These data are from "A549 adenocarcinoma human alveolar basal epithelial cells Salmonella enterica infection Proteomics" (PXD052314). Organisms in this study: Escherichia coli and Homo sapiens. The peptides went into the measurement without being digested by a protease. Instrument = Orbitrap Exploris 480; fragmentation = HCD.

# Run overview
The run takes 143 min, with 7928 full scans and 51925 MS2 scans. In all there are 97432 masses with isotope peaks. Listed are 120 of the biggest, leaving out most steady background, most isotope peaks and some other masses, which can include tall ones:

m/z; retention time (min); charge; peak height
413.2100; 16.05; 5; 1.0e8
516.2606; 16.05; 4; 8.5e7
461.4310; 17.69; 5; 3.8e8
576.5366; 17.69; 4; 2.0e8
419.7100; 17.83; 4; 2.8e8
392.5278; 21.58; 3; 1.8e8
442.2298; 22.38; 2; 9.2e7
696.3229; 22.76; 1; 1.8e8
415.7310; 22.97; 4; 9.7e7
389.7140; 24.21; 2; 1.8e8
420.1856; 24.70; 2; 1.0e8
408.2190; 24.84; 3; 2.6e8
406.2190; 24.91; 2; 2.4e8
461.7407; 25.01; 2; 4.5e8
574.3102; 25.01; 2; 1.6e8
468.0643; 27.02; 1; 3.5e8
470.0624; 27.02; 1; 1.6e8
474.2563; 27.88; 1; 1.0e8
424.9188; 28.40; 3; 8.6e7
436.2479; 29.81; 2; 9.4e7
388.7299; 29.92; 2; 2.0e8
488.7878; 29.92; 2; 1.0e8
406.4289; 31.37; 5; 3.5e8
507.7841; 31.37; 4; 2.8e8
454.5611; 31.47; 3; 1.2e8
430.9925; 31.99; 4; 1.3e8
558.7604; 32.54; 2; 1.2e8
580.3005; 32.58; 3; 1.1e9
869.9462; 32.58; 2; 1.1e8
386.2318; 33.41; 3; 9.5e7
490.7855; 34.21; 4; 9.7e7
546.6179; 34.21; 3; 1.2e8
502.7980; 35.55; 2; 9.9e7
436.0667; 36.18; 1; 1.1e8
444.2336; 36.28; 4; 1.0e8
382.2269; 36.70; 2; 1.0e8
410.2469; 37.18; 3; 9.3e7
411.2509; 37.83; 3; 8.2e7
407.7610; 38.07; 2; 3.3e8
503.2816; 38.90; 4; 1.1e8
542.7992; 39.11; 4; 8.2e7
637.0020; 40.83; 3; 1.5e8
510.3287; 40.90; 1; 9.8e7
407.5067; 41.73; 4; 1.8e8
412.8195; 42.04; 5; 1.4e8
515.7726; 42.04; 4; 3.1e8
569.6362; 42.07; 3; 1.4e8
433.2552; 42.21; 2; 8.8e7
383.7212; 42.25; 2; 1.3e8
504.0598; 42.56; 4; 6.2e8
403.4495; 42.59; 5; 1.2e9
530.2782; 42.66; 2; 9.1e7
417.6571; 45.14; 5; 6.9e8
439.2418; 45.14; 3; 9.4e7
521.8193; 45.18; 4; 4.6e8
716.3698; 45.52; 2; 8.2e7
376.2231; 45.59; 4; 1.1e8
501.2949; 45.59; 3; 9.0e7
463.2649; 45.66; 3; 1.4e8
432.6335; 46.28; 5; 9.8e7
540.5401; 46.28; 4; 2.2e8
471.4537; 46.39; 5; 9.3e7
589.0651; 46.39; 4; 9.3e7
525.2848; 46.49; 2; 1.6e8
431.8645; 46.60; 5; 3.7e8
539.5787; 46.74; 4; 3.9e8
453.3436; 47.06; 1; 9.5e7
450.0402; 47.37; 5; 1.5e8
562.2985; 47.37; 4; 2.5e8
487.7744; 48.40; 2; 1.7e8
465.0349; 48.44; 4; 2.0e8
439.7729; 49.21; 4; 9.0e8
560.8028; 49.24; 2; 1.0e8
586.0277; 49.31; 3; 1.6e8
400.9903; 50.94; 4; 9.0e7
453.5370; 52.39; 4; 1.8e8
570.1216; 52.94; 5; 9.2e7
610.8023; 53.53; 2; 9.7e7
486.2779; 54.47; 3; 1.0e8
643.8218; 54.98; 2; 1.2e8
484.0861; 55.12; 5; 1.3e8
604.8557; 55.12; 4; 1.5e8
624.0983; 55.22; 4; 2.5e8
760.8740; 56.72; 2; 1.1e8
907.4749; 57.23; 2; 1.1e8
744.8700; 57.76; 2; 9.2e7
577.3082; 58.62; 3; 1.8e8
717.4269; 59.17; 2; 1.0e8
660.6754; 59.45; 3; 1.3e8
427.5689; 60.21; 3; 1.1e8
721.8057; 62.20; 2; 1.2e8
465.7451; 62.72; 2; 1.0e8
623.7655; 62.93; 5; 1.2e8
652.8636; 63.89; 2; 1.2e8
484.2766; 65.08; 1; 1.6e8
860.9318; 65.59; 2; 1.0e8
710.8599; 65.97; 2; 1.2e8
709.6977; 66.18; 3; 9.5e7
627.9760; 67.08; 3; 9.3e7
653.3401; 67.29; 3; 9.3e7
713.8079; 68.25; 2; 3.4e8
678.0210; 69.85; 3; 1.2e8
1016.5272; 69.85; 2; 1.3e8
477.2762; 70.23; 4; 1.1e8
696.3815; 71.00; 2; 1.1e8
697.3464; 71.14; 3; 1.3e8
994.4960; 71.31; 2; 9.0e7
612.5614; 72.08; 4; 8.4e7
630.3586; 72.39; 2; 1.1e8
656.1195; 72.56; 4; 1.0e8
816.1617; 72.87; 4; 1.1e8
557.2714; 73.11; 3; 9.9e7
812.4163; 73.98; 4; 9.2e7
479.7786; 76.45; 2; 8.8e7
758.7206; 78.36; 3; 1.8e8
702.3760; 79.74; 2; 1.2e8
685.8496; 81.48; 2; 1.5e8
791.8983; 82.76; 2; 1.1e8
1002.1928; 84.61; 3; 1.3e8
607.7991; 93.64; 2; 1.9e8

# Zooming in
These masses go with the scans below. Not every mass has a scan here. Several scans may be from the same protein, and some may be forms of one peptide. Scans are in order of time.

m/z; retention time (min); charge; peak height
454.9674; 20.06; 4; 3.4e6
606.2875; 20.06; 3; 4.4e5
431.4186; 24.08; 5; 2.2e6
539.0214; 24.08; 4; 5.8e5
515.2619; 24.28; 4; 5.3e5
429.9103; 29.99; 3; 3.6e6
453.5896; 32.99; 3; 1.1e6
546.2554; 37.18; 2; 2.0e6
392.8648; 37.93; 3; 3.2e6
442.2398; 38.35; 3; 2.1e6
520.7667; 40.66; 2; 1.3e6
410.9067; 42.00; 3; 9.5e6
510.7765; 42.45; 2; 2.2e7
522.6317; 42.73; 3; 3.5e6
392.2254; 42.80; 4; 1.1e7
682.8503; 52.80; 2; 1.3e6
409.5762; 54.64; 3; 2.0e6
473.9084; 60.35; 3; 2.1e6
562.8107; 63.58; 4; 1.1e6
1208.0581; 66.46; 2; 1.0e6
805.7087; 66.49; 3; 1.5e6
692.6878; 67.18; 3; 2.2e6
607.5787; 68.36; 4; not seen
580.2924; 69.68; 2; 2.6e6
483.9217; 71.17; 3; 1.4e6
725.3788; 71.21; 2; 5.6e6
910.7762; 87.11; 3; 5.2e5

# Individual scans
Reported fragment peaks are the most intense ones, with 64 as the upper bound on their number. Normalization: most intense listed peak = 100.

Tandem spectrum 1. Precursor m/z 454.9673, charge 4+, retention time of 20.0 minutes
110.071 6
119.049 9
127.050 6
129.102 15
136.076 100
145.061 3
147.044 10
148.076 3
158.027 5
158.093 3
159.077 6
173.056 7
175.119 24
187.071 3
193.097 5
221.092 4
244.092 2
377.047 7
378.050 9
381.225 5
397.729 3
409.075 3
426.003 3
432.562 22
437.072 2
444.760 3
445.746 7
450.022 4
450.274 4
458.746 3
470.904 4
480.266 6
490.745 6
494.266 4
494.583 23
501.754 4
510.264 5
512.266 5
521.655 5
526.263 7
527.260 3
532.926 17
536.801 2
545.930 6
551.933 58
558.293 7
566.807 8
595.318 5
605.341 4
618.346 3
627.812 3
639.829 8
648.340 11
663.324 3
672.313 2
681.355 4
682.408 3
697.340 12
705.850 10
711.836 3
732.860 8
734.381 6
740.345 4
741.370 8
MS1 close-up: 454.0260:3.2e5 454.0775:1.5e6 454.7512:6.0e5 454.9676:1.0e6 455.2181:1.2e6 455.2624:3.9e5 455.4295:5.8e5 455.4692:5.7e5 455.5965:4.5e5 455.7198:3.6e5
Sequences that fit: {"YGDADYLEERHRHR": 0.99}
From: CTP synthase 1 (CTPS1, P17812)
Peaks accounted for:
175.119,y1
605.341,y4
381.225,y5²⁺
445.746,y6²⁺
510.264,y7²⁺
566.807,y8²⁺
648.340,y9²⁺
432.562,y9³⁺
705.850,y10²⁺
470.904,y10³⁺
741.370,y11²⁺
494.583,y11³⁺
532.926,y12³⁺
551.933,y13³⁺
221.092,b2
158.093,y1-NH3
501.754,y7-NH3²⁺
558.293,y8-NH3²⁺
639.829,y9-NH3²⁺
697.340,y10-NH3²⁺
732.860,y11-NH3²⁺
193.097,a2
145.061,GD-CO internal
159.077,DA-CO internal
173.056,GD internal
187.071,DA internal
244.092,GDA internal
110.071,immonium H
136.076,immonium Y

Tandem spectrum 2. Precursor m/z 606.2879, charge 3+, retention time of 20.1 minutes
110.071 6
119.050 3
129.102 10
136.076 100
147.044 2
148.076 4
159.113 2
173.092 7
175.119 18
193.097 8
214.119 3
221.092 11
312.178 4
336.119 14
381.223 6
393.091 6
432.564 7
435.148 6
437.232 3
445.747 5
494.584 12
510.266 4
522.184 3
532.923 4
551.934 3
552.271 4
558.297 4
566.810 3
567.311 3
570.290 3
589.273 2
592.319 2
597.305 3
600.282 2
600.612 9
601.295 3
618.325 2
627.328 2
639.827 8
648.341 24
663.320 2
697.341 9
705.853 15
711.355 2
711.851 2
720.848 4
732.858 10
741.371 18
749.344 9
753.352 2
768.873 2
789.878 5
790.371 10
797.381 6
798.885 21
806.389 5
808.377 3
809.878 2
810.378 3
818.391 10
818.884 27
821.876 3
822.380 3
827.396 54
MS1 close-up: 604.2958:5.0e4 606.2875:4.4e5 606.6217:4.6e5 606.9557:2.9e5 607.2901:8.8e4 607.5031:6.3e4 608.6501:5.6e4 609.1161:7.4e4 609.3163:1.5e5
The same neutral mass as scan 1, in a different charge state and at about the same time. Shared peaks include that scan's y7²⁺, y8²⁺, y9²⁺, y10²⁺, y11²⁺, y11³⁺, y12³⁺ and y13³⁺.
Sequences that fit: {"YGDADYLEERHRHR": 0.99}
From: CTP synthase 1 (CTPS1, P17812)
Peaks accounted for:
175.119,y1
312.178,y2
381.223,y5²⁺
445.747,y6²⁺
510.266,y7²⁺
566.810,y8²⁺
648.341,y9²⁺
705.853,y10²⁺
741.371,y11²⁺
494.584,y11³⁺
798.885,y12²⁺
532.923,y12³⁺
827.396,y13²⁺
551.934,y13³⁺
221.092,b2
336.119,b3
522.184,b5
821.876,b13²⁺
437.232,y6-NH3²⁺
558.297,y8-NH3²⁺
639.827,y9-NH3²⁺
697.341,y10-NH3²⁺
732.858,y11-NH3²⁺
789.878,y12-H2O²⁺
790.371,y12-NH3²⁺
818.391,y13-H2O²⁺
818.884,y13-NH3²⁺
193.097,a2
600.282,parent-H2O³⁺
600.612,parent-NH3³⁺
110.071,immonium H
136.076,immonium Y
552.271,y13³⁺+i
567.311,y8²⁺+i
822.380,b13²⁺+i

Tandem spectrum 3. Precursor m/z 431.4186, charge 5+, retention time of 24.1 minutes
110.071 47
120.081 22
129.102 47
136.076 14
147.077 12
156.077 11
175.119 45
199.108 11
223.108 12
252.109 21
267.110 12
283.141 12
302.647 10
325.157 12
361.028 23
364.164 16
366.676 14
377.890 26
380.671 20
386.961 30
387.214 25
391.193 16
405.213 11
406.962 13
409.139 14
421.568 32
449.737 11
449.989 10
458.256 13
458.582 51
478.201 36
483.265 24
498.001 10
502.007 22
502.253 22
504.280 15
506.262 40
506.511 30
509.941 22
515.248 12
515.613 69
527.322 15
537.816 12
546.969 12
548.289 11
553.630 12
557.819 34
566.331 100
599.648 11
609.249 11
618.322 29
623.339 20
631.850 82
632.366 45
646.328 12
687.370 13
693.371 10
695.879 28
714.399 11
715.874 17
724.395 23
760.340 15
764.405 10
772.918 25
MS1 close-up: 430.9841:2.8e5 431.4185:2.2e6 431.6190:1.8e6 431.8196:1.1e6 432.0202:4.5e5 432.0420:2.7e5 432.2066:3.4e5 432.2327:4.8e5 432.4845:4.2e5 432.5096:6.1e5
Sequences that fit: {"MPEHNPGQMGGTMRLGKRR": 0.90}
From: CTP synthase 1 (CTPS1, P17812)
Peaks accounted for:
175.119,y1
537.816,y9²⁺
566.331,y10²⁺
377.890,y10³⁺
631.850,y11²⁺
421.568,y11³⁺
695.879,y12²⁺
724.395,y13²⁺
483.265,y13³⁺
772.918,y14²⁺
515.613,y14³⁺
553.630,y15³⁺
405.213,y18⁵⁺
609.249,b5
557.819,y10-NH3²⁺
623.339,y11-NH3²⁺
687.370,y12-NH3²⁺
715.874,y13-NH3²⁺
764.405,y14-NH3²⁺
252.109,HN internal
267.110,EH internal
283.141,PGQ internal
364.164,PEH internal
458.256,MRLG internal
478.201,PEHN internal
110.071,immonium H

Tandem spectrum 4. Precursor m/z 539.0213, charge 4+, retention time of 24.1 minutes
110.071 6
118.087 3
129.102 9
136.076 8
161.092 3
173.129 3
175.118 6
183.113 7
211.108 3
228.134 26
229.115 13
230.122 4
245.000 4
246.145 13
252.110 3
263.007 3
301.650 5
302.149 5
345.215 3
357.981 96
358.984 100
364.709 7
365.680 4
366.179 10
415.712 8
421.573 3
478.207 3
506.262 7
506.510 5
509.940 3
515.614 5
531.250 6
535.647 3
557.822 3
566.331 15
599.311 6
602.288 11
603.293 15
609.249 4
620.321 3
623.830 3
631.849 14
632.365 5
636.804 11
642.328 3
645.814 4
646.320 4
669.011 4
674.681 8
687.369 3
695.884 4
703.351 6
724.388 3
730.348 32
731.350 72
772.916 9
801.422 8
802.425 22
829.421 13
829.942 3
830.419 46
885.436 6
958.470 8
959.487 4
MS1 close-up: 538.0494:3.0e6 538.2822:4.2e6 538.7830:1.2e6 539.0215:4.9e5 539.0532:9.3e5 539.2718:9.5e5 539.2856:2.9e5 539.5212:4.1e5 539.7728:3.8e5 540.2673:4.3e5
The same neutral mass as scan 3, at another charge and at about the same time. The peaks in common include that scan's y1, y10²⁺, y11²⁺, y11³⁺, y12²⁺, y13²⁺, y14²⁺ and y14³⁺.
Sequences that fit: {"MPEHNPGQMGGTMRLGKRR": 0.90}
From: CTP synthase 1 (CTPS1, P17812)
Peaks accounted for:
175.118,y1
566.331,y10²⁺
631.849,y11²⁺
421.573,y11³⁺
695.884,y12²⁺
724.388,y13²⁺
772.916,y14²⁺
515.614,y14³⁺
829.942,y15²⁺
599.311,y16³⁺
642.328,y17³⁺
674.681,y18³⁺
506.262,y18⁴⁺
609.249,b5
557.822,y10-NH3²⁺
687.369,y12-NH3²⁺
110.071,immonium H
506.510,y18⁴⁺+i

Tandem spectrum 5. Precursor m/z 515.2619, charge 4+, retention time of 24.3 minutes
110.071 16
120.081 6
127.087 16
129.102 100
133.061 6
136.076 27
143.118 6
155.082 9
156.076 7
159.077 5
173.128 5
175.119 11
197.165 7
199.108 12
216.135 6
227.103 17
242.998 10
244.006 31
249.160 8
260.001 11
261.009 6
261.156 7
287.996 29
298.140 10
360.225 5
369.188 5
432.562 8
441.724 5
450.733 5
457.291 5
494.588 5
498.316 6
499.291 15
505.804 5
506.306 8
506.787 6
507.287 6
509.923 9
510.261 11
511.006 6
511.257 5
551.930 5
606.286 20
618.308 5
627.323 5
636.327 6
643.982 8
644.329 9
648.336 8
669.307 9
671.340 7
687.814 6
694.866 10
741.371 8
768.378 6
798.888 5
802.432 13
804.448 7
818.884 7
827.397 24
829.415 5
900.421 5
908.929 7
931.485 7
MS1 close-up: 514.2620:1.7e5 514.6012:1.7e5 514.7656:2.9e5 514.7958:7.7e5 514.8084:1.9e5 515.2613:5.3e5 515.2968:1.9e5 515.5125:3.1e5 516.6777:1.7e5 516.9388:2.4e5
Relative to scan 2, this peptide measures about 241.18 Da heavier. The peaks in common include scan 2's y1, y7²⁺, y11²⁺, y11³⁺, y12²⁺, y13²⁺ and y13³⁺.
Sequences that fit: {"KLYGDADYLEERHRHR": 0.99}
From: CTP synthase 1 (CTPS1, P17812)
Peaks accounted for:
175.119,y1
510.261,y7²⁺
432.562,y9³⁺
741.371,y11²⁺
494.588,y11³⁺
798.888,y12²⁺
827.397,y13²⁺
551.930,y13³⁺
908.929,y14²⁺
606.286,y14³⁺
643.982,y15³⁺
648.336,b6
818.884,y13-NH3²⁺
900.421,y14-NH3²⁺
511.257,b9-H2O²⁺
511.006,parent-NH3⁴⁺
110.071,immonium H
136.076,immonium Y

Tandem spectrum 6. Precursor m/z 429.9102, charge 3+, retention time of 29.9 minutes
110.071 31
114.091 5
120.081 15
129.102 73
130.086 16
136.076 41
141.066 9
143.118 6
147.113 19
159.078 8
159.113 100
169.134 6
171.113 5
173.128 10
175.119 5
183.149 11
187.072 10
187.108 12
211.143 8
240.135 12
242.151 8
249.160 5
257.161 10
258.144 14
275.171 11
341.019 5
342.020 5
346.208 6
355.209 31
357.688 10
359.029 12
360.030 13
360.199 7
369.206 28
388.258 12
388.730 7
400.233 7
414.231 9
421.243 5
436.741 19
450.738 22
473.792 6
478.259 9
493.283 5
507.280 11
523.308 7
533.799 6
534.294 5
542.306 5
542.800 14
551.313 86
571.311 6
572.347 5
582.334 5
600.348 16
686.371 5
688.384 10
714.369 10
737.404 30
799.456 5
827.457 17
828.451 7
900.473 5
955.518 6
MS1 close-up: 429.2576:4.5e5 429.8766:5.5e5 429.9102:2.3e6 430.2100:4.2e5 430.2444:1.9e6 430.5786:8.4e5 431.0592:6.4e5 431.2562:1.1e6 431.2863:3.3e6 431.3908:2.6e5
Sequences that fit: {"SVGRLSHYLQK": 0.99}
From: CTP synthase 1 (CTPS1, P17812)
Peaks accounted for:
147.113,y1
275.171,y2
388.258,y3
688.384,y5
187.108,b2
400.233,b4
257.161,b5²⁺
600.348,b6
737.404,b7
369.206,b7²⁺
900.473,b8
450.738,b8²⁺
507.280,b9²⁺
571.311,b10²⁺
129.102,y1-H2O
130.086,y1-NH3
258.144,y2-NH3
534.294,y4-NH3
542.306,y9-H2O²⁺
542.800,y9-NH3²⁺
582.334,b6-H2O
360.199,b7-H2O²⁺
159.113,a2
242.151,LQ internal
110.071,immonium H
136.076,immonium Y

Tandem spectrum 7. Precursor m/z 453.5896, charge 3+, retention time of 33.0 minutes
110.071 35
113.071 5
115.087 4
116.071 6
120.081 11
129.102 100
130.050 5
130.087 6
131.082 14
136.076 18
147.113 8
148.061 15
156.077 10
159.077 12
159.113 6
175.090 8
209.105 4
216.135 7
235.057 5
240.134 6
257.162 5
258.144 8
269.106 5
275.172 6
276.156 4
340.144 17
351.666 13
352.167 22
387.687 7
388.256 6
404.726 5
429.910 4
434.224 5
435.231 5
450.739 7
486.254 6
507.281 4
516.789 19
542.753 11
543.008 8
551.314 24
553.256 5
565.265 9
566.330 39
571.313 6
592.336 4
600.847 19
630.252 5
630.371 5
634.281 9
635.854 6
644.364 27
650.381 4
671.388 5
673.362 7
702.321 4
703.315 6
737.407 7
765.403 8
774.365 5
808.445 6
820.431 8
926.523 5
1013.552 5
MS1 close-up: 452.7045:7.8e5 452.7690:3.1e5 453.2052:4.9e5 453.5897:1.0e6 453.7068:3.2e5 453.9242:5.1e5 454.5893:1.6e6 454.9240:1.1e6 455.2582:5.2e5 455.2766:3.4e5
Compared with scan 6, the neutral mass is about 71.04 Da heavier. Recurring here: scan 6's y1, y2 and y3. Shifted by that mass, divided by the ion's charge: scan 6's b2 to 258.144 (b3 here), b6 to 671.388 (b7 here), b7 to 808.445 (b8 here), b7²⁺ to 404.726 (b8²⁺ here), b8²⁺ to 486.254 (b9²⁺ here).
Sequences that fit: {"ASVGRLSHYLQK": 0.99}
From: CTP synthase 1 (CTPS1, P17812)
Peaks accounted for:
147.113,y1
275.172,y2
388.256,y3
551.314,y4
600.847,y10²⁺
644.364,y11²⁺
429.910,y11³⁺
159.077,b2
258.144,b3
671.388,b7
808.445,b8
404.726,b8²⁺
486.254,b9²⁺
129.102,y1-H2O
130.087,y1-NH3
257.162,y2-H2O
592.336,y10-NH3²⁺
635.854,y11-NH3²⁺
240.134,b3-H2O
131.082,a2
110.071,immonium H
136.076,immonium Y
Probably mixed in: MAHMASKE [z=2] - y1 148.061, y2 276.156, b3 340.144, y4 434.224, y5 565.265, y6 702.321

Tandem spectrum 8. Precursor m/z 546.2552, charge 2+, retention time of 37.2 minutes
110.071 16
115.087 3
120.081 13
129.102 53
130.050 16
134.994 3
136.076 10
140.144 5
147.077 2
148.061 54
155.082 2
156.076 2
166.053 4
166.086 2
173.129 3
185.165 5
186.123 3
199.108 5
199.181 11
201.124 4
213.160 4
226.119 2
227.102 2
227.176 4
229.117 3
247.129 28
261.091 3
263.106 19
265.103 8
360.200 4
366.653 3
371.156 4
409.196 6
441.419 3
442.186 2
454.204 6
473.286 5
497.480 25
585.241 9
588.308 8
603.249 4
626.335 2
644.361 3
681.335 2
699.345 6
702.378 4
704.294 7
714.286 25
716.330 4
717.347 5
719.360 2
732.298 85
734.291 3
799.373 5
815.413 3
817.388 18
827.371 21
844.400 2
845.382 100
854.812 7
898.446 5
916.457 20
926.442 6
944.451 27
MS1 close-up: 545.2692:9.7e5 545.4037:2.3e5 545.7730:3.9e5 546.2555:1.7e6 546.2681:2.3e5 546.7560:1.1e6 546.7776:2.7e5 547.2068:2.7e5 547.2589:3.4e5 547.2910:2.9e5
Sequences that fit: {"EGERMEIVE": 0.99}
From: CTP synthase 1 (CTPS1, P17812)
Peaks accounted for:
148.061,y1
247.129,y2
732.298,b6
366.653,b6²⁺
845.382,b7
944.451,b8
130.050,y1-H2O
229.117,y2-H2O
454.204,b4-H2O
585.241,b5-H2O
714.286,b6-H2O
827.371,b7-H2O
926.442,b8-H2O
817.388,a7
916.457,a8
185.165,IV-CO internal
213.160,IV internal
261.091,ME internal

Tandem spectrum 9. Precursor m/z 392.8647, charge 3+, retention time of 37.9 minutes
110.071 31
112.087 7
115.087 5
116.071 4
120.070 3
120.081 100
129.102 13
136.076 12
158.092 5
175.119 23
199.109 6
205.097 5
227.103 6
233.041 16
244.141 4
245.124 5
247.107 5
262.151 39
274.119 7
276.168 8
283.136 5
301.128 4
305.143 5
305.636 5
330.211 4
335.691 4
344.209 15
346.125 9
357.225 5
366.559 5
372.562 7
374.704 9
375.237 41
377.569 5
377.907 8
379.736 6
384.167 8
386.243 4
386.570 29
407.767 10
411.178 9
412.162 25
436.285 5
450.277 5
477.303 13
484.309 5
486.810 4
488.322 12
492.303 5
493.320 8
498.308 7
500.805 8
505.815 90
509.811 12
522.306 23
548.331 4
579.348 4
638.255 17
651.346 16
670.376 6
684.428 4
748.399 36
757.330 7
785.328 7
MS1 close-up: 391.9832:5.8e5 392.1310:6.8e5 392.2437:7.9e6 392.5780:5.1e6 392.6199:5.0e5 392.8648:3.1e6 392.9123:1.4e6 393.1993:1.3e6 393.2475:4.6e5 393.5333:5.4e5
Sequences that fit: {"QYHPEFLSR": 0.99}
From: CTP synthase 1 (CTPS1, P17812)
Peaks accounted for:
175.119,y1
262.151,y2
375.237,y3
522.306,y4
651.346,y5
748.399,y6
374.704,y6²⁺
158.092,y1-NH3
244.141,y2-H2O
245.124,y2-NH3
357.225,y3-H2O
274.119,b2-H2O
411.178,b3-H2O
412.162,b3-NH3
638.255,b5-NH3
785.328,b6-NH3
199.109,PE-CO internal
227.103,PE internal
301.128,YH internal
110.071,immonium H
112.087,immonium R-NH3
120.081,immonium F
136.076,immonium Y

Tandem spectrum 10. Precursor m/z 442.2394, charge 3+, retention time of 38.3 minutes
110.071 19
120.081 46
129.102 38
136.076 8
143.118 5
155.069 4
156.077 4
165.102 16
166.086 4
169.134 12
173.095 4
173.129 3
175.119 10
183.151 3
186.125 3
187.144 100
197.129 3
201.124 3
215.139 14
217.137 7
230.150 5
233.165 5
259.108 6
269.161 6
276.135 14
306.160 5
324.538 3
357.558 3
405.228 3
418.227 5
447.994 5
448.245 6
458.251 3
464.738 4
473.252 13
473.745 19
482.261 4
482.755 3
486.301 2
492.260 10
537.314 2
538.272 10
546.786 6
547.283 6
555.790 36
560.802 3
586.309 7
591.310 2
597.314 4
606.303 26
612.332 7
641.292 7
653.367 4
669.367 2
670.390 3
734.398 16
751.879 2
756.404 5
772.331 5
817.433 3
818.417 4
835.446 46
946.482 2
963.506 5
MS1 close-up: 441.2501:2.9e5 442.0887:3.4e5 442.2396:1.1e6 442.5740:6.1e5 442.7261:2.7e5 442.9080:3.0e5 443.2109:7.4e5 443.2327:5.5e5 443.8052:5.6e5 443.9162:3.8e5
Sequences that fit: {"TLFQTKNSVMR": 0.99}
From: CTP synthase 1 (CTPS1, P17812)
Peaks accounted for:
175.119,y1
306.160,y2
405.228,y3
492.260,y4
606.303,y5
734.398,y6
835.446,y7
418.227,y7²⁺
963.506,y8
482.261,y8²⁺
555.790,y9²⁺
612.332,y10²⁺
215.139,b2
591.310,b5
817.433,y7-H2O
818.417,y7-NH3
946.482,y8-NH3
473.252,y8-H2O²⁺
473.745,y8-NH3²⁺
546.786,y9-H2O²⁺
547.283,y9-NH3²⁺
197.129,b2-H2O
187.144,a2
230.150,TK internal
276.135,FQ internal
120.081,immonium F

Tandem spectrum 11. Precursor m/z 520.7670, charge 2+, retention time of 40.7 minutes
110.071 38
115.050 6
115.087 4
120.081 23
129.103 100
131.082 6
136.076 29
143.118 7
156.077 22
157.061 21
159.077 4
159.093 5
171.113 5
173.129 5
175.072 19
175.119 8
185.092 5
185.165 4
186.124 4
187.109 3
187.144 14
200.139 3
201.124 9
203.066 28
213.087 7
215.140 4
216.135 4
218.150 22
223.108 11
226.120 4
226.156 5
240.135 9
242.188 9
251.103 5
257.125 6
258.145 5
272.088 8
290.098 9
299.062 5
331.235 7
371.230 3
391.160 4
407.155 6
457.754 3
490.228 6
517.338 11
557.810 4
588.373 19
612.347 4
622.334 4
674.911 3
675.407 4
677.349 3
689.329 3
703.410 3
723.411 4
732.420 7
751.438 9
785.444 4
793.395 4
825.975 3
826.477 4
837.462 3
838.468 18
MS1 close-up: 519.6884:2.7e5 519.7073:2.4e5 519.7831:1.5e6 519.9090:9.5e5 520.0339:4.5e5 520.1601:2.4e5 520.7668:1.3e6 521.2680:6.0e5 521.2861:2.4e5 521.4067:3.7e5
Sequences that fit: {"SDSYASVIKA": 0.99}
From: CTP synthase 1 (CTPS1, P17812)
Peaks accounted for:
218.150,y2
331.235,y3
517.338,y5
588.373,y6
751.438,y7
838.468,y8
203.066,b2
290.098,b3
200.139,y2-H2O
201.124,y2-NH3
272.088,b3-H2O
175.072,a2
240.135,ASV-H2O internal
258.145,ASV internal
371.230,ASVI internal
136.076,immonium Y

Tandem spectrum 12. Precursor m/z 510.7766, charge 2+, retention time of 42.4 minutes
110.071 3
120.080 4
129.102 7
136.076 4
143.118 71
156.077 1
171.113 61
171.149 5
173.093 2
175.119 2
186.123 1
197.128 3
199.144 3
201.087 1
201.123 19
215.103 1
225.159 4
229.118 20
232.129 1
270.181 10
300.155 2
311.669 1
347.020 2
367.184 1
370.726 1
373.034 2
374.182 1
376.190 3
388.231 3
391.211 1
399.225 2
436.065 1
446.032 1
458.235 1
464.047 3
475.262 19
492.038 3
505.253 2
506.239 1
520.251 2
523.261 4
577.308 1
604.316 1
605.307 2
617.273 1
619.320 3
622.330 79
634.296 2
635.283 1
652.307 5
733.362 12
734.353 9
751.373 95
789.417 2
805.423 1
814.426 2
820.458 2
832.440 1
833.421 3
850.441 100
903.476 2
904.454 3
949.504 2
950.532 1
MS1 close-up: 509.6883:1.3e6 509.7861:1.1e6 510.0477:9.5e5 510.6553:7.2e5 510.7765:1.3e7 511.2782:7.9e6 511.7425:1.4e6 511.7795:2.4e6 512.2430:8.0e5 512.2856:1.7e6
Sequences that fit: {"AVVEFSRNV": 0.99}
From: CTP synthase 1 (CTPS1, P17812)
Peaks accounted for:
232.129,y2
388.231,y3
475.262,y4
622.330,y5
311.669,y5²⁺
751.373,y6
376.190,y6²⁺
850.441,y7
949.504,y8
171.113,b2
270.181,b3
399.225,b4
903.476,b8
215.103,y2-NH3
458.235,y4-NH3
604.316,y5-H2O
605.307,y5-NH3
733.362,y6-H2O
734.353,y6-NH3
367.184,y6-H2O²⁺
833.421,y7-NH3
143.118,a2
171.149,VV-CO internal
199.144,VV internal
201.123,VE-CO internal
229.118,VE internal
391.211,FSR internal
505.253,FSRN internal
520.251,EFSR internal
120.080,immonium F

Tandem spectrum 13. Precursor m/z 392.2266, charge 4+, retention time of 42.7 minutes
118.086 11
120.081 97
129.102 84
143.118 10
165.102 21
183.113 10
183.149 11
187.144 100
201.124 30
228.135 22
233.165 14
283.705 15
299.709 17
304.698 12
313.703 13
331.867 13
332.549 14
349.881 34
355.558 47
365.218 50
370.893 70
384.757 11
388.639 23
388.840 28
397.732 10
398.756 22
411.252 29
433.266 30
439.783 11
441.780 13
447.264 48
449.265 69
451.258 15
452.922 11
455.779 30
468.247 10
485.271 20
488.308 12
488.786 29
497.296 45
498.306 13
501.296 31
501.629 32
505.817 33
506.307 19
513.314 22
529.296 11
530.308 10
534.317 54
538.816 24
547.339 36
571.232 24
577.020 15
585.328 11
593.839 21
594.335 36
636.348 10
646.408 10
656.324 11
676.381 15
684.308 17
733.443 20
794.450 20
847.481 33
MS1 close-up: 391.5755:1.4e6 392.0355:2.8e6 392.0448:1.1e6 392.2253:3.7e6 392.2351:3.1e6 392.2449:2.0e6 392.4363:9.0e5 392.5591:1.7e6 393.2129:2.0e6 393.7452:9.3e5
Against scan 10, the neutral mass is about 241.18 Da heavier. Shifted by that mass, divided by the ion's charge: scan 10's y2 to 547.339 (y4 here), y3 to 646.408 (y5 here), y4 to 733.443 (y6 here), y5 to 847.481 (y7 here), y7²⁺ to 538.816 (y9²⁺ here).
Sequences that fit: {"TLFQTKNSVMRKL": 0.99}
From: CTP synthase 1 (CTPS1, P17812)
Peaks accounted for:
547.339,y4
646.408,y5
733.443,y6
847.481,y7
538.816,y9²⁺
676.381,y11²⁺
451.258,y11³⁺
530.308,y4-NH3
593.839,y10-H2O²⁺
594.335,y10-NH3²⁺
187.144,a2
120.081,immonium F

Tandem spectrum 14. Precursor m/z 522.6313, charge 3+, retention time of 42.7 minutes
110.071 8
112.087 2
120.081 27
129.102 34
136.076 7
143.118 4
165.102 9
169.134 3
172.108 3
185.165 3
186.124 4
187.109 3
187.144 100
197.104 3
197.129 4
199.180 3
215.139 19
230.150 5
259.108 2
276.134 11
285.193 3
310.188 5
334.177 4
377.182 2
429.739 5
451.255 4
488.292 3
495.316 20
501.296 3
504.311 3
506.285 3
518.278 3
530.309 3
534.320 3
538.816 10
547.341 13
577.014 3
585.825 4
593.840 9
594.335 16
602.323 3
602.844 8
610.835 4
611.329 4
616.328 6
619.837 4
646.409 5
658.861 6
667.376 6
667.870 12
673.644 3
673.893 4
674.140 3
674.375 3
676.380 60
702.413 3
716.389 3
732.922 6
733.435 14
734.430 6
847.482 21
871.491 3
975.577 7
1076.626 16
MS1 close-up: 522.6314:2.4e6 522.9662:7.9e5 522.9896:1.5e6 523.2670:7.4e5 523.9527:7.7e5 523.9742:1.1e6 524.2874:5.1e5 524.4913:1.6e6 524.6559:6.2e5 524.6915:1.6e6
Same neutral mass as scan 13, in a different charge state and at about the same time. Shared peaks include that scan's y4, y5, y6, y7, y9²⁺, y11²⁺ and y11³⁺.
Sequences that fit: {"TLFQTKNSVMRKL": 0.99}
From: CTP synthase 1 (CTPS1, P17812)
Peaks accounted for:
547.341,y4
646.409,y5
733.435,y6
847.482,y7
975.577,y8
488.292,y8²⁺
1076.626,y9
538.816,y9²⁺
602.844,y10²⁺
676.380,y11²⁺
451.255,y11³⁺
732.922,y12²⁺
215.139,b2
530.309,y4-NH3
593.840,y10-H2O²⁺
594.335,y10-NH3²⁺
667.376,y11-H2O²⁺
667.870,y11-NH3²⁺
197.129,b2-H2O
187.144,a2
187.109,SV internal
230.150,TK internal
276.134,FQ internal
377.182,FQT internal
112.087,immonium R-NH3
120.081,immonium F

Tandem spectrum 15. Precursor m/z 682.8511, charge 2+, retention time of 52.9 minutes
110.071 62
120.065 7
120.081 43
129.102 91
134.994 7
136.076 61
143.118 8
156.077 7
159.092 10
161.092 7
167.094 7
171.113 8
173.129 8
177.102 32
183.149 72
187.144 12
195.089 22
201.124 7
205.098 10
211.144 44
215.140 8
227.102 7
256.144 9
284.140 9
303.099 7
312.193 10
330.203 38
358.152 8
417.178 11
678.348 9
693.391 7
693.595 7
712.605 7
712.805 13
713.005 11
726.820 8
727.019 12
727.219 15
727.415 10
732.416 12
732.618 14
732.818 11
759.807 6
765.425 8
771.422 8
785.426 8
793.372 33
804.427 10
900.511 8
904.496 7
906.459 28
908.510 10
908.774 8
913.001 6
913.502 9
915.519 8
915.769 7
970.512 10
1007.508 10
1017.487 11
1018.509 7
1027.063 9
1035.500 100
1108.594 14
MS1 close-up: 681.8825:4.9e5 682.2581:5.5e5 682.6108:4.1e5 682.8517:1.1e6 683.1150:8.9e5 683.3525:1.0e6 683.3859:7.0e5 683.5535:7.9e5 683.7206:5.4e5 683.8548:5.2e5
Sequences that fit: {"KYIDSADLEPIT": 0.90}
From: CTP synthase 1 (CTPS1, P17812)
Peaks accounted for:
120.065,y1
330.203,y3
678.348,b6
793.372,b7
906.459,b8
1035.500,b9
215.140,y2-H2O
312.193,y3-H2O
1017.487,b9-H2O
1007.508,a9
136.076,immonium Y

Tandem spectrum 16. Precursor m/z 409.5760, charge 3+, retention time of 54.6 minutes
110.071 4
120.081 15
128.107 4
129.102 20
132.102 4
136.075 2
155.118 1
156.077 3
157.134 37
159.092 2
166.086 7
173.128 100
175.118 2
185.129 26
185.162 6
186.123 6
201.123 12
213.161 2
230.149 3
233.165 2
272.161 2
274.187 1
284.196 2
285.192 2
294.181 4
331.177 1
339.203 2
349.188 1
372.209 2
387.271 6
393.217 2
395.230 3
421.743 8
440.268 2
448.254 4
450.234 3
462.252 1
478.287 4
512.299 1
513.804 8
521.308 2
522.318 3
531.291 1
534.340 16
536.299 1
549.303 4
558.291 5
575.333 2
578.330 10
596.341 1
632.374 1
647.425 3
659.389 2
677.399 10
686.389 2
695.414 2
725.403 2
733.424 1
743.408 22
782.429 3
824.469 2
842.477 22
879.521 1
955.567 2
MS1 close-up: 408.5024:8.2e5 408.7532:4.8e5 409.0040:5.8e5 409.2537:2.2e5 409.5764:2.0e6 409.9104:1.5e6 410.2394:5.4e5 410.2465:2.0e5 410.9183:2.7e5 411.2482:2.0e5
Sequences that fit: {"SIALVGKYTKF": 0.99}
From: CTP synthase 1 (CTPS1, P17812)
Peaks accounted for:
166.086,y1
294.181,y2
395.230,y3
558.291,y4
686.389,y5
743.408,y6
372.209,y6²⁺
842.477,y7
421.743,y7²⁺
955.567,y8
478.287,y8²⁺
513.804,y9²⁺
201.123,b2
272.161,b3
725.403,y6-H2O
824.469,y7-H2O
522.318,b10-H2O²⁺
173.128,a2
157.134,IA-CO internal
185.129,IA internal
186.123,GK internal
213.161,LV internal
230.149,TK internal
284.196,ALV internal
285.192,VGK internal
349.188,GKY internal
393.217,KYT internal
448.254,VGKY internal
450.234,GKYT internal
521.308,KYTK internal
120.081,immonium F
136.075,immonium Y

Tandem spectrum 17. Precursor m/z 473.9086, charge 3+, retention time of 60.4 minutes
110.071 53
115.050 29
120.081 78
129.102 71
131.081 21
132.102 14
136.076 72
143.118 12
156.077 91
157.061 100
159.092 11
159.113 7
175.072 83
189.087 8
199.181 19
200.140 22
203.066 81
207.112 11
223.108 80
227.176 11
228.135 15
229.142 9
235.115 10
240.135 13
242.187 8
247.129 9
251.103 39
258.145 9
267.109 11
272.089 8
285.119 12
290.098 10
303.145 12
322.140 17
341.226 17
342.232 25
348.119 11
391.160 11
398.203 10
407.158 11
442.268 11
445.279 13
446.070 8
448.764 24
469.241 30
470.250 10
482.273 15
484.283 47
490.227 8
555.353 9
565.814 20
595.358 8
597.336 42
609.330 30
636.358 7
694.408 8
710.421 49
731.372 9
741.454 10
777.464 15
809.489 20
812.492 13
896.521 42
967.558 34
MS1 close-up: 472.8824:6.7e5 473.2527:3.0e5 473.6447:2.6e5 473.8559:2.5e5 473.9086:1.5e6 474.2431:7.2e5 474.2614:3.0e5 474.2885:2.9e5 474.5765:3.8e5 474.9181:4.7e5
Compared with scan 11, this peptide measures about 379.18 Da heavier. Recurring here: scan 11's b2 and b3. Shifted by that mass: scan 11's y2 to 597.336 (y5 here), y3 to 710.421 (y6 here), y5 to 896.521 (y8 here), y6 to 967.558 (y9 here).
Sequences that fit: {"SDSYASVIKALEH": 0.99}
From: CTP synthase 1 (CTPS1, P17812)
Peaks accounted for:
156.077,y1
285.119,y2
398.203,y3
469.241,y4
597.336,y5
710.421,y6
809.489,y7
896.521,y8
448.764,y8²⁺
967.558,y9
484.283,y9²⁺
565.814,y10²⁺
609.330,y11²⁺
203.066,b2
290.098,b3
267.109,y2-H2O
272.089,b3-H2O
175.072,a2
200.140,KA internal
223.108,SY-CO internal
240.135,ASV-H2O internal
242.187,IK internal
251.103,SY internal
258.145,ASV internal
322.140,SYA internal
442.268,KALE internal
110.071,immonium H
136.076,immonium Y

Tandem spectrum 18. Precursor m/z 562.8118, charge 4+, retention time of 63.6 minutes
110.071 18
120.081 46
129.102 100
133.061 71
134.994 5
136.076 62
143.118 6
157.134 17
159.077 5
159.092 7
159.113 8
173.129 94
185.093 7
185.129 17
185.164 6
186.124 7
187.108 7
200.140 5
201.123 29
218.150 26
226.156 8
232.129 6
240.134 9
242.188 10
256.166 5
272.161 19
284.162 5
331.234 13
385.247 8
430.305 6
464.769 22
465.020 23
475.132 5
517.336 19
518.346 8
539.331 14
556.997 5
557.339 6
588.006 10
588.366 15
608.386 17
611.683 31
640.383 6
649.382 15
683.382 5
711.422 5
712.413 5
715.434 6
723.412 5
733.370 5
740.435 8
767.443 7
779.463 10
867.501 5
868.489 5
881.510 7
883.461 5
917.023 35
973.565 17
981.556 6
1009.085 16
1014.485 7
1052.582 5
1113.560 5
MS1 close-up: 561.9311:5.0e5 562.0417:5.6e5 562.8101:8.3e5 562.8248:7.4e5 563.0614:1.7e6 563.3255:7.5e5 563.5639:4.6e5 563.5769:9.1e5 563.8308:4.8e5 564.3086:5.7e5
Compared with scan 11, the neutral mass is about 1207.70 Da heavier. The peaks in common include scan 11's y2, y3, y5 and y6.
Sequences that fit: {"SIALVGKYTKFSDSYASVIKA": 0.90}
From: CTP synthase 1 (CTPS1, P17812)
Peaks accounted for:
218.150,y2
331.234,y3
430.305,y4
517.336,y5
588.366,y6
683.382,y19³⁺
201.123,b2
272.161,b3
385.247,b4
200.140,y2-H2O
173.129,a2
120.081,immonium F
136.076,immonium Y

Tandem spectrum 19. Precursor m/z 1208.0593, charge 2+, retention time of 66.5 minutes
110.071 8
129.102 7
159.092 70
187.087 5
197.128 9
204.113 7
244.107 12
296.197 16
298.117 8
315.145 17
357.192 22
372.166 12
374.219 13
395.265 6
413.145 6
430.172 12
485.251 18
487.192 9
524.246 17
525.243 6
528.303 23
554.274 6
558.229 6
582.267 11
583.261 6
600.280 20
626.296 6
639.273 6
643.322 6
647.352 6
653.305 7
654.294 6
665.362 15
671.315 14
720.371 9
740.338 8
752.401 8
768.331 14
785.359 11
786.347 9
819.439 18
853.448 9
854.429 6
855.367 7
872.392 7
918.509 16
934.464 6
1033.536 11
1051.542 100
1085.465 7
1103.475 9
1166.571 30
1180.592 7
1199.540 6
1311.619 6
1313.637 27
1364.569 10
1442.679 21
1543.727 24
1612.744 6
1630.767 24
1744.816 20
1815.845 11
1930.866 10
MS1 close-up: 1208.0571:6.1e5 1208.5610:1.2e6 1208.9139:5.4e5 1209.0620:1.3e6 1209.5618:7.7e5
Sequences that fit: {"LGWQDANSTEFDPTTSHPVVVD": 0.99}
From: CTP synthase 1 (CTPS1, P17812)
Peaks accounted for:
528.303,y5
665.362,y6
752.401,y7
853.448,y8
1051.542,y10
1166.571,y11
1313.637,y12
1442.679,y13
1543.727,y14
1630.767,y15
1744.816,y16
1815.845,y17
1930.866,y18
357.192,b3
485.251,b4
600.280,b5
671.315,b6
785.359,b7
872.392,b8
1364.569,b12
647.352,y6-H2O
1033.536,y10-H2O
1612.744,y15-H2O
582.267,b5-H2O
653.305,b6-H2O
654.294,b6-NH3
768.331,b7-NH3
855.367,b8-NH3
1085.465,b10-NH3
643.322,a6
1199.540,parent-NH3²⁺
197.128,PV internal
244.107,GW internal
296.197,PVV internal
315.145,WQ internal
372.166,GWQ internal
395.265,PVVV internal
430.172,WQD internal
487.192,GWQD internal
524.246,PTTSH internal
110.071,immonium H
159.092,immonium W

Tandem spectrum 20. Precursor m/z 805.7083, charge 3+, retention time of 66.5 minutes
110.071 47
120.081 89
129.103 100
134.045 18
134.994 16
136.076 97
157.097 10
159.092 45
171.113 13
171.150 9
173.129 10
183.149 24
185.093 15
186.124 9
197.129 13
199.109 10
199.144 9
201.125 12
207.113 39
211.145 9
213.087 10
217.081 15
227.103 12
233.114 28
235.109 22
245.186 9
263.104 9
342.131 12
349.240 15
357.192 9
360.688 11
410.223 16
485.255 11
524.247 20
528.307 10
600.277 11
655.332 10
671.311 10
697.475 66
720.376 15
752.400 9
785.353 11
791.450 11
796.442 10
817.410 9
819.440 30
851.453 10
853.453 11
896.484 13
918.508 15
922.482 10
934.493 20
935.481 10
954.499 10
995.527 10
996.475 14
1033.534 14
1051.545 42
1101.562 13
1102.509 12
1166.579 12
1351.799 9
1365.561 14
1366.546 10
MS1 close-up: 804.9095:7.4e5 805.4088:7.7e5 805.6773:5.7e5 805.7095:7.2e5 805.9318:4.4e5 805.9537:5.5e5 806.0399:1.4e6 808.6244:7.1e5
The same neutral mass as scan 19, in a different charge state and at about the same time. Recurring here: that scan's b5, b6, b7, y5, y7, y8, y10 and y11.
Sequences that fit: {"LGWQDANSTEFDPTTSHPVVVD": 0.99}
From: CTP synthase 1 (CTPS1, P17812)
Peaks accounted for:
134.045,y1
233.114,y2
528.307,y5
752.400,y7
853.453,y8
954.499,y9
1051.545,y10
1166.579,y11
171.113,b2
357.192,b3
485.255,b4
600.277,b5
671.311,b6
785.353,b7
1033.534,y10-H2O
524.247,PTTSH internal
110.071,immonium H
120.081,immonium F
159.092,immonium W

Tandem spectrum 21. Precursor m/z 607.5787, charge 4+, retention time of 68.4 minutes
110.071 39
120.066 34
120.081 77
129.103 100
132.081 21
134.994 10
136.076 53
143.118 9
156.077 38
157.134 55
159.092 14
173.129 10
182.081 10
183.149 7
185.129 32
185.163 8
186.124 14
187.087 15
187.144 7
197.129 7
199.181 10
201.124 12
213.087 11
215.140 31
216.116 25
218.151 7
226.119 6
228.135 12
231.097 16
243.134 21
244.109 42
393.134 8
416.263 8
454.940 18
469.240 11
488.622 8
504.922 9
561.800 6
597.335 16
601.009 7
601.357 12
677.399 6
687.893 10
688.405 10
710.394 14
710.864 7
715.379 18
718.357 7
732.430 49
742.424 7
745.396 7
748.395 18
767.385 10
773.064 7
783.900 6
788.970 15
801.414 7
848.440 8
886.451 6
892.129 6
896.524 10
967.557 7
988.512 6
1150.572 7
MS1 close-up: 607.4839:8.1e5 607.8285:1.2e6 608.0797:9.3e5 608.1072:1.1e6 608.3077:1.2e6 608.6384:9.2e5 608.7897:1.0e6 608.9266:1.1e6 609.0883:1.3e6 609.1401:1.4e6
Against scan 17, this peptide measures about 1007.58 Da heavier. Recurring here: scan 17's y1, y4, y5, y8 and y9.
Sequences that fit: {"ALVGKYTKFSDSYASVIKALEH": 0.90}
From: CTP synthase 1 (CTPS1, P17812)
Peaks accounted for:
156.077,y1
469.240,y4
597.335,y5
896.524,y8
967.557,y9
783.900,y14²⁺
715.379,y19³⁺
748.395,y20³⁺
185.129,b2
226.119,y4-H2O²⁺
157.134,a2
110.071,immonium H
120.081,immonium F
136.076,immonium Y

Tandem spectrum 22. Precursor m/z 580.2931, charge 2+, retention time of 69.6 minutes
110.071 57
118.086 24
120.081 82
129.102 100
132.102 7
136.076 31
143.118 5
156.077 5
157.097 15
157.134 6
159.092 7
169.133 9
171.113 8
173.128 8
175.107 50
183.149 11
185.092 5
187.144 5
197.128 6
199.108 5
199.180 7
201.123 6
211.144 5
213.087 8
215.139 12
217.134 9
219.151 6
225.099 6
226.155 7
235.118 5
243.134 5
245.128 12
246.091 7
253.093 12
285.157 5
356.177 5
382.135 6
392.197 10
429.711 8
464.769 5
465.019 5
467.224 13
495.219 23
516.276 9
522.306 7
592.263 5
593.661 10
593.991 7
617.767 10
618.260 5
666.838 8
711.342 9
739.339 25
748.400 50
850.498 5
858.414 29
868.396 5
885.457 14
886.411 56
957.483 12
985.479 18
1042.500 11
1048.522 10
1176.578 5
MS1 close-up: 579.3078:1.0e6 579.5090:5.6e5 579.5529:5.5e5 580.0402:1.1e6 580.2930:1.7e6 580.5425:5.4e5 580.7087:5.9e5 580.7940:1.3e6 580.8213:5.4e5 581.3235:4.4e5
Sequences that fit: {"LEDHPFFVGV": 0.99}
From: CTP synthase 1 (CTPS1, P17812)
Peaks accounted for:
118.086,y1
175.107,y2
243.134,b2
495.219,b4
739.339,b6
886.411,b7
985.479,b8
1042.500,b9
157.097,y2-H2O
868.396,b7-H2O
215.139,a2
467.224,a4
711.342,a6
858.414,a7
957.483,a8
382.135,EDH internal
392.197,PFF internal
110.071,immonium H
120.081,immonium F

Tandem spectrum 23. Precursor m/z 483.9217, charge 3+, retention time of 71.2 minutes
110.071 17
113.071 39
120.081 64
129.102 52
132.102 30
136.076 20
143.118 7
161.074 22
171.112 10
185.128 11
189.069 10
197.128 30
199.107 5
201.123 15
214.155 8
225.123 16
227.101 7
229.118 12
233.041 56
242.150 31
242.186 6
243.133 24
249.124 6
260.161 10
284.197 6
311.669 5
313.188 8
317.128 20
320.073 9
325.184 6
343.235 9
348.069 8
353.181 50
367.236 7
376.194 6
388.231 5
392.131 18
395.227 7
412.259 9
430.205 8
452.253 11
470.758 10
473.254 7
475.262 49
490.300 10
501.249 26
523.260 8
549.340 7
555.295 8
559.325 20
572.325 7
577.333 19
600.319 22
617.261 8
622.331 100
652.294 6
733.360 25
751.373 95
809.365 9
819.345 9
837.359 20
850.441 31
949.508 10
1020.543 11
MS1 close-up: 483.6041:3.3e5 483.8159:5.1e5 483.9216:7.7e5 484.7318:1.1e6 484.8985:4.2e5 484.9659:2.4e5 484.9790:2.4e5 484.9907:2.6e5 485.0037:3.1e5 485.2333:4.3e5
Against scan 12, this peptide measures about 429.20 Da heavier. Recurring here: scan 12's y3, y4, y5, y5²⁺, y6, y6²⁺, y7 and y8. Moved by the same mass: that scan's b2 to 600.319 (b6 here).
Sequences that fit: {"GMQLAVVEFSRNV": 0.99}
From: CTP synthase 1 (CTPS1, P17812)
Peaks accounted for:
388.231,y3
475.262,y4
622.331,y5
311.669,y5²⁺
751.373,y6
376.194,y6²⁺
850.441,y7
949.508,y8
1020.543,y9
189.069,b2
317.128,b3
501.249,b5
600.319,b6
733.360,y6-H2O
161.074,a2
473.254,a5
572.325,a6
143.118,AV-CO internal
171.112,AV internal
185.128,LA internal
201.123,VE-CO internal
214.155,QL-CO internal
229.118,VE internal
242.150,QL internal
284.197,LAV internal
313.188,QLA internal
120.081,immonium F

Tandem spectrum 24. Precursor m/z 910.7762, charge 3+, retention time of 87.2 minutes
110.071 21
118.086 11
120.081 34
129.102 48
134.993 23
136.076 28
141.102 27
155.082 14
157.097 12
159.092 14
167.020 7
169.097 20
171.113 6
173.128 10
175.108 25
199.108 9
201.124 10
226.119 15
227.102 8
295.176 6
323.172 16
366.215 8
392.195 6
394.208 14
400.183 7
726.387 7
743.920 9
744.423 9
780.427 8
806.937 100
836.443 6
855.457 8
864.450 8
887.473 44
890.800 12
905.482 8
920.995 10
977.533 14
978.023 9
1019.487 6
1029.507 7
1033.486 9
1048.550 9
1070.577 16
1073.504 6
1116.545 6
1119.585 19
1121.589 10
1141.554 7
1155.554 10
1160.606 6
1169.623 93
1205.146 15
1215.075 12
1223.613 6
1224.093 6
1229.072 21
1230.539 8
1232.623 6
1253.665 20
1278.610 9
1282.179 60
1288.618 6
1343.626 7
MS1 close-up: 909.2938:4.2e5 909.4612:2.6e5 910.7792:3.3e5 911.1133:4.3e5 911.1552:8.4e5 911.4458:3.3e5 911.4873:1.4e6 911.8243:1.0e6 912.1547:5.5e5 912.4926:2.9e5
Sequences that fit: {"VGQDVEGERMEIVELEDHPFFVGV": 0.90}
From: CTP synthase 1 (CTPS1, P17812)
Peaks accounted for:
118.086,y1
175.108,y2
1288.618,y11
1116.545,y19²⁺
157.097,b2
400.183,b4
1230.539,b11
1343.626,b12
1033.486,b18²⁺
1229.072,b21²⁺
1278.610,b22²⁺
1215.075,y21-NH3²⁺
129.102,a2
392.195,PFF internal
110.071,immonium H
120.081,immonium F

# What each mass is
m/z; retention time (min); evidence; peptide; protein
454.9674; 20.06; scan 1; YGDADYLEERHRHR; CTPS1
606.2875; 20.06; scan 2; YGDADYLEERHRHR; CTPS1
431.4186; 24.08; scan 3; MPEHNPGQMGGTMRLGKRR; CTPS1
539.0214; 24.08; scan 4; MPEHNPGQMGGTMRLGKRR; CTPS1
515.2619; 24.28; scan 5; KLYGDADYLEERHRHR; CTPS1
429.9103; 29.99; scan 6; SVGRLSHYLQK; CTPS1
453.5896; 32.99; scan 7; ASVGRLSHYLQK; CTPS1
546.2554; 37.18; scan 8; EGERMEIVE; CTPS1
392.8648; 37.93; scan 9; QYHPEFLSR; CTPS1
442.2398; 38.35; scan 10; TLFQTKNSVMR; CTPS1
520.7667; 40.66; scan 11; SDSYASVIKA; CTPS1
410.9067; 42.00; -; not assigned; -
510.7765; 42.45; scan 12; AVVEFSRNV; CTPS1
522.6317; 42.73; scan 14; TLFQTKNSVMRKL; CTPS1
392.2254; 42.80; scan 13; TLFQTKNSVMRKL; CTPS1
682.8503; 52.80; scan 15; KYIDSADLEPIT; CTPS1
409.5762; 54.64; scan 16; SIALVGKYTKF; CTPS1
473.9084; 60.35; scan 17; SDSYASVIKALEH; CTPS1
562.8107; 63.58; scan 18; SIALVGKYTKFSDSYASVIKA; CTPS1
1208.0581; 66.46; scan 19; LGWQDANSTEFDPTTSHPVVVD; CTPS1
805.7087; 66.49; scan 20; LGWQDANSTEFDPTTSHPVVVD; CTPS1
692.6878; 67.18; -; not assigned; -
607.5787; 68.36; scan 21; ALVGKYTKFSDSYASVIKALEH; CTPS1
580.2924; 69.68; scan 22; LEDHPFFVGV; CTPS1
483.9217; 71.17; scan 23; GMQLAVVEFSRNV; CTPS1
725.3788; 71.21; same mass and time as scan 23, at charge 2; GMQLAVVEFSRNV; CTPS1
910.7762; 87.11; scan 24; VGQDVEGERMEIVELEDHPFFVGV; CTPS1

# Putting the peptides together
- Scans 1, 2, 3, 4, 5, 6, 7, 8, 9, 10, 11, 12, 13, 14, 15, 16, 17, 18, 19, 20, 21, 22, 23 and 24: 20 peptides of CTP synthase 1 (CTPS1, P17812). These scans cover residues 300-323, 335-346, 401-481, 500-532 and 546-557 of its 591 residues.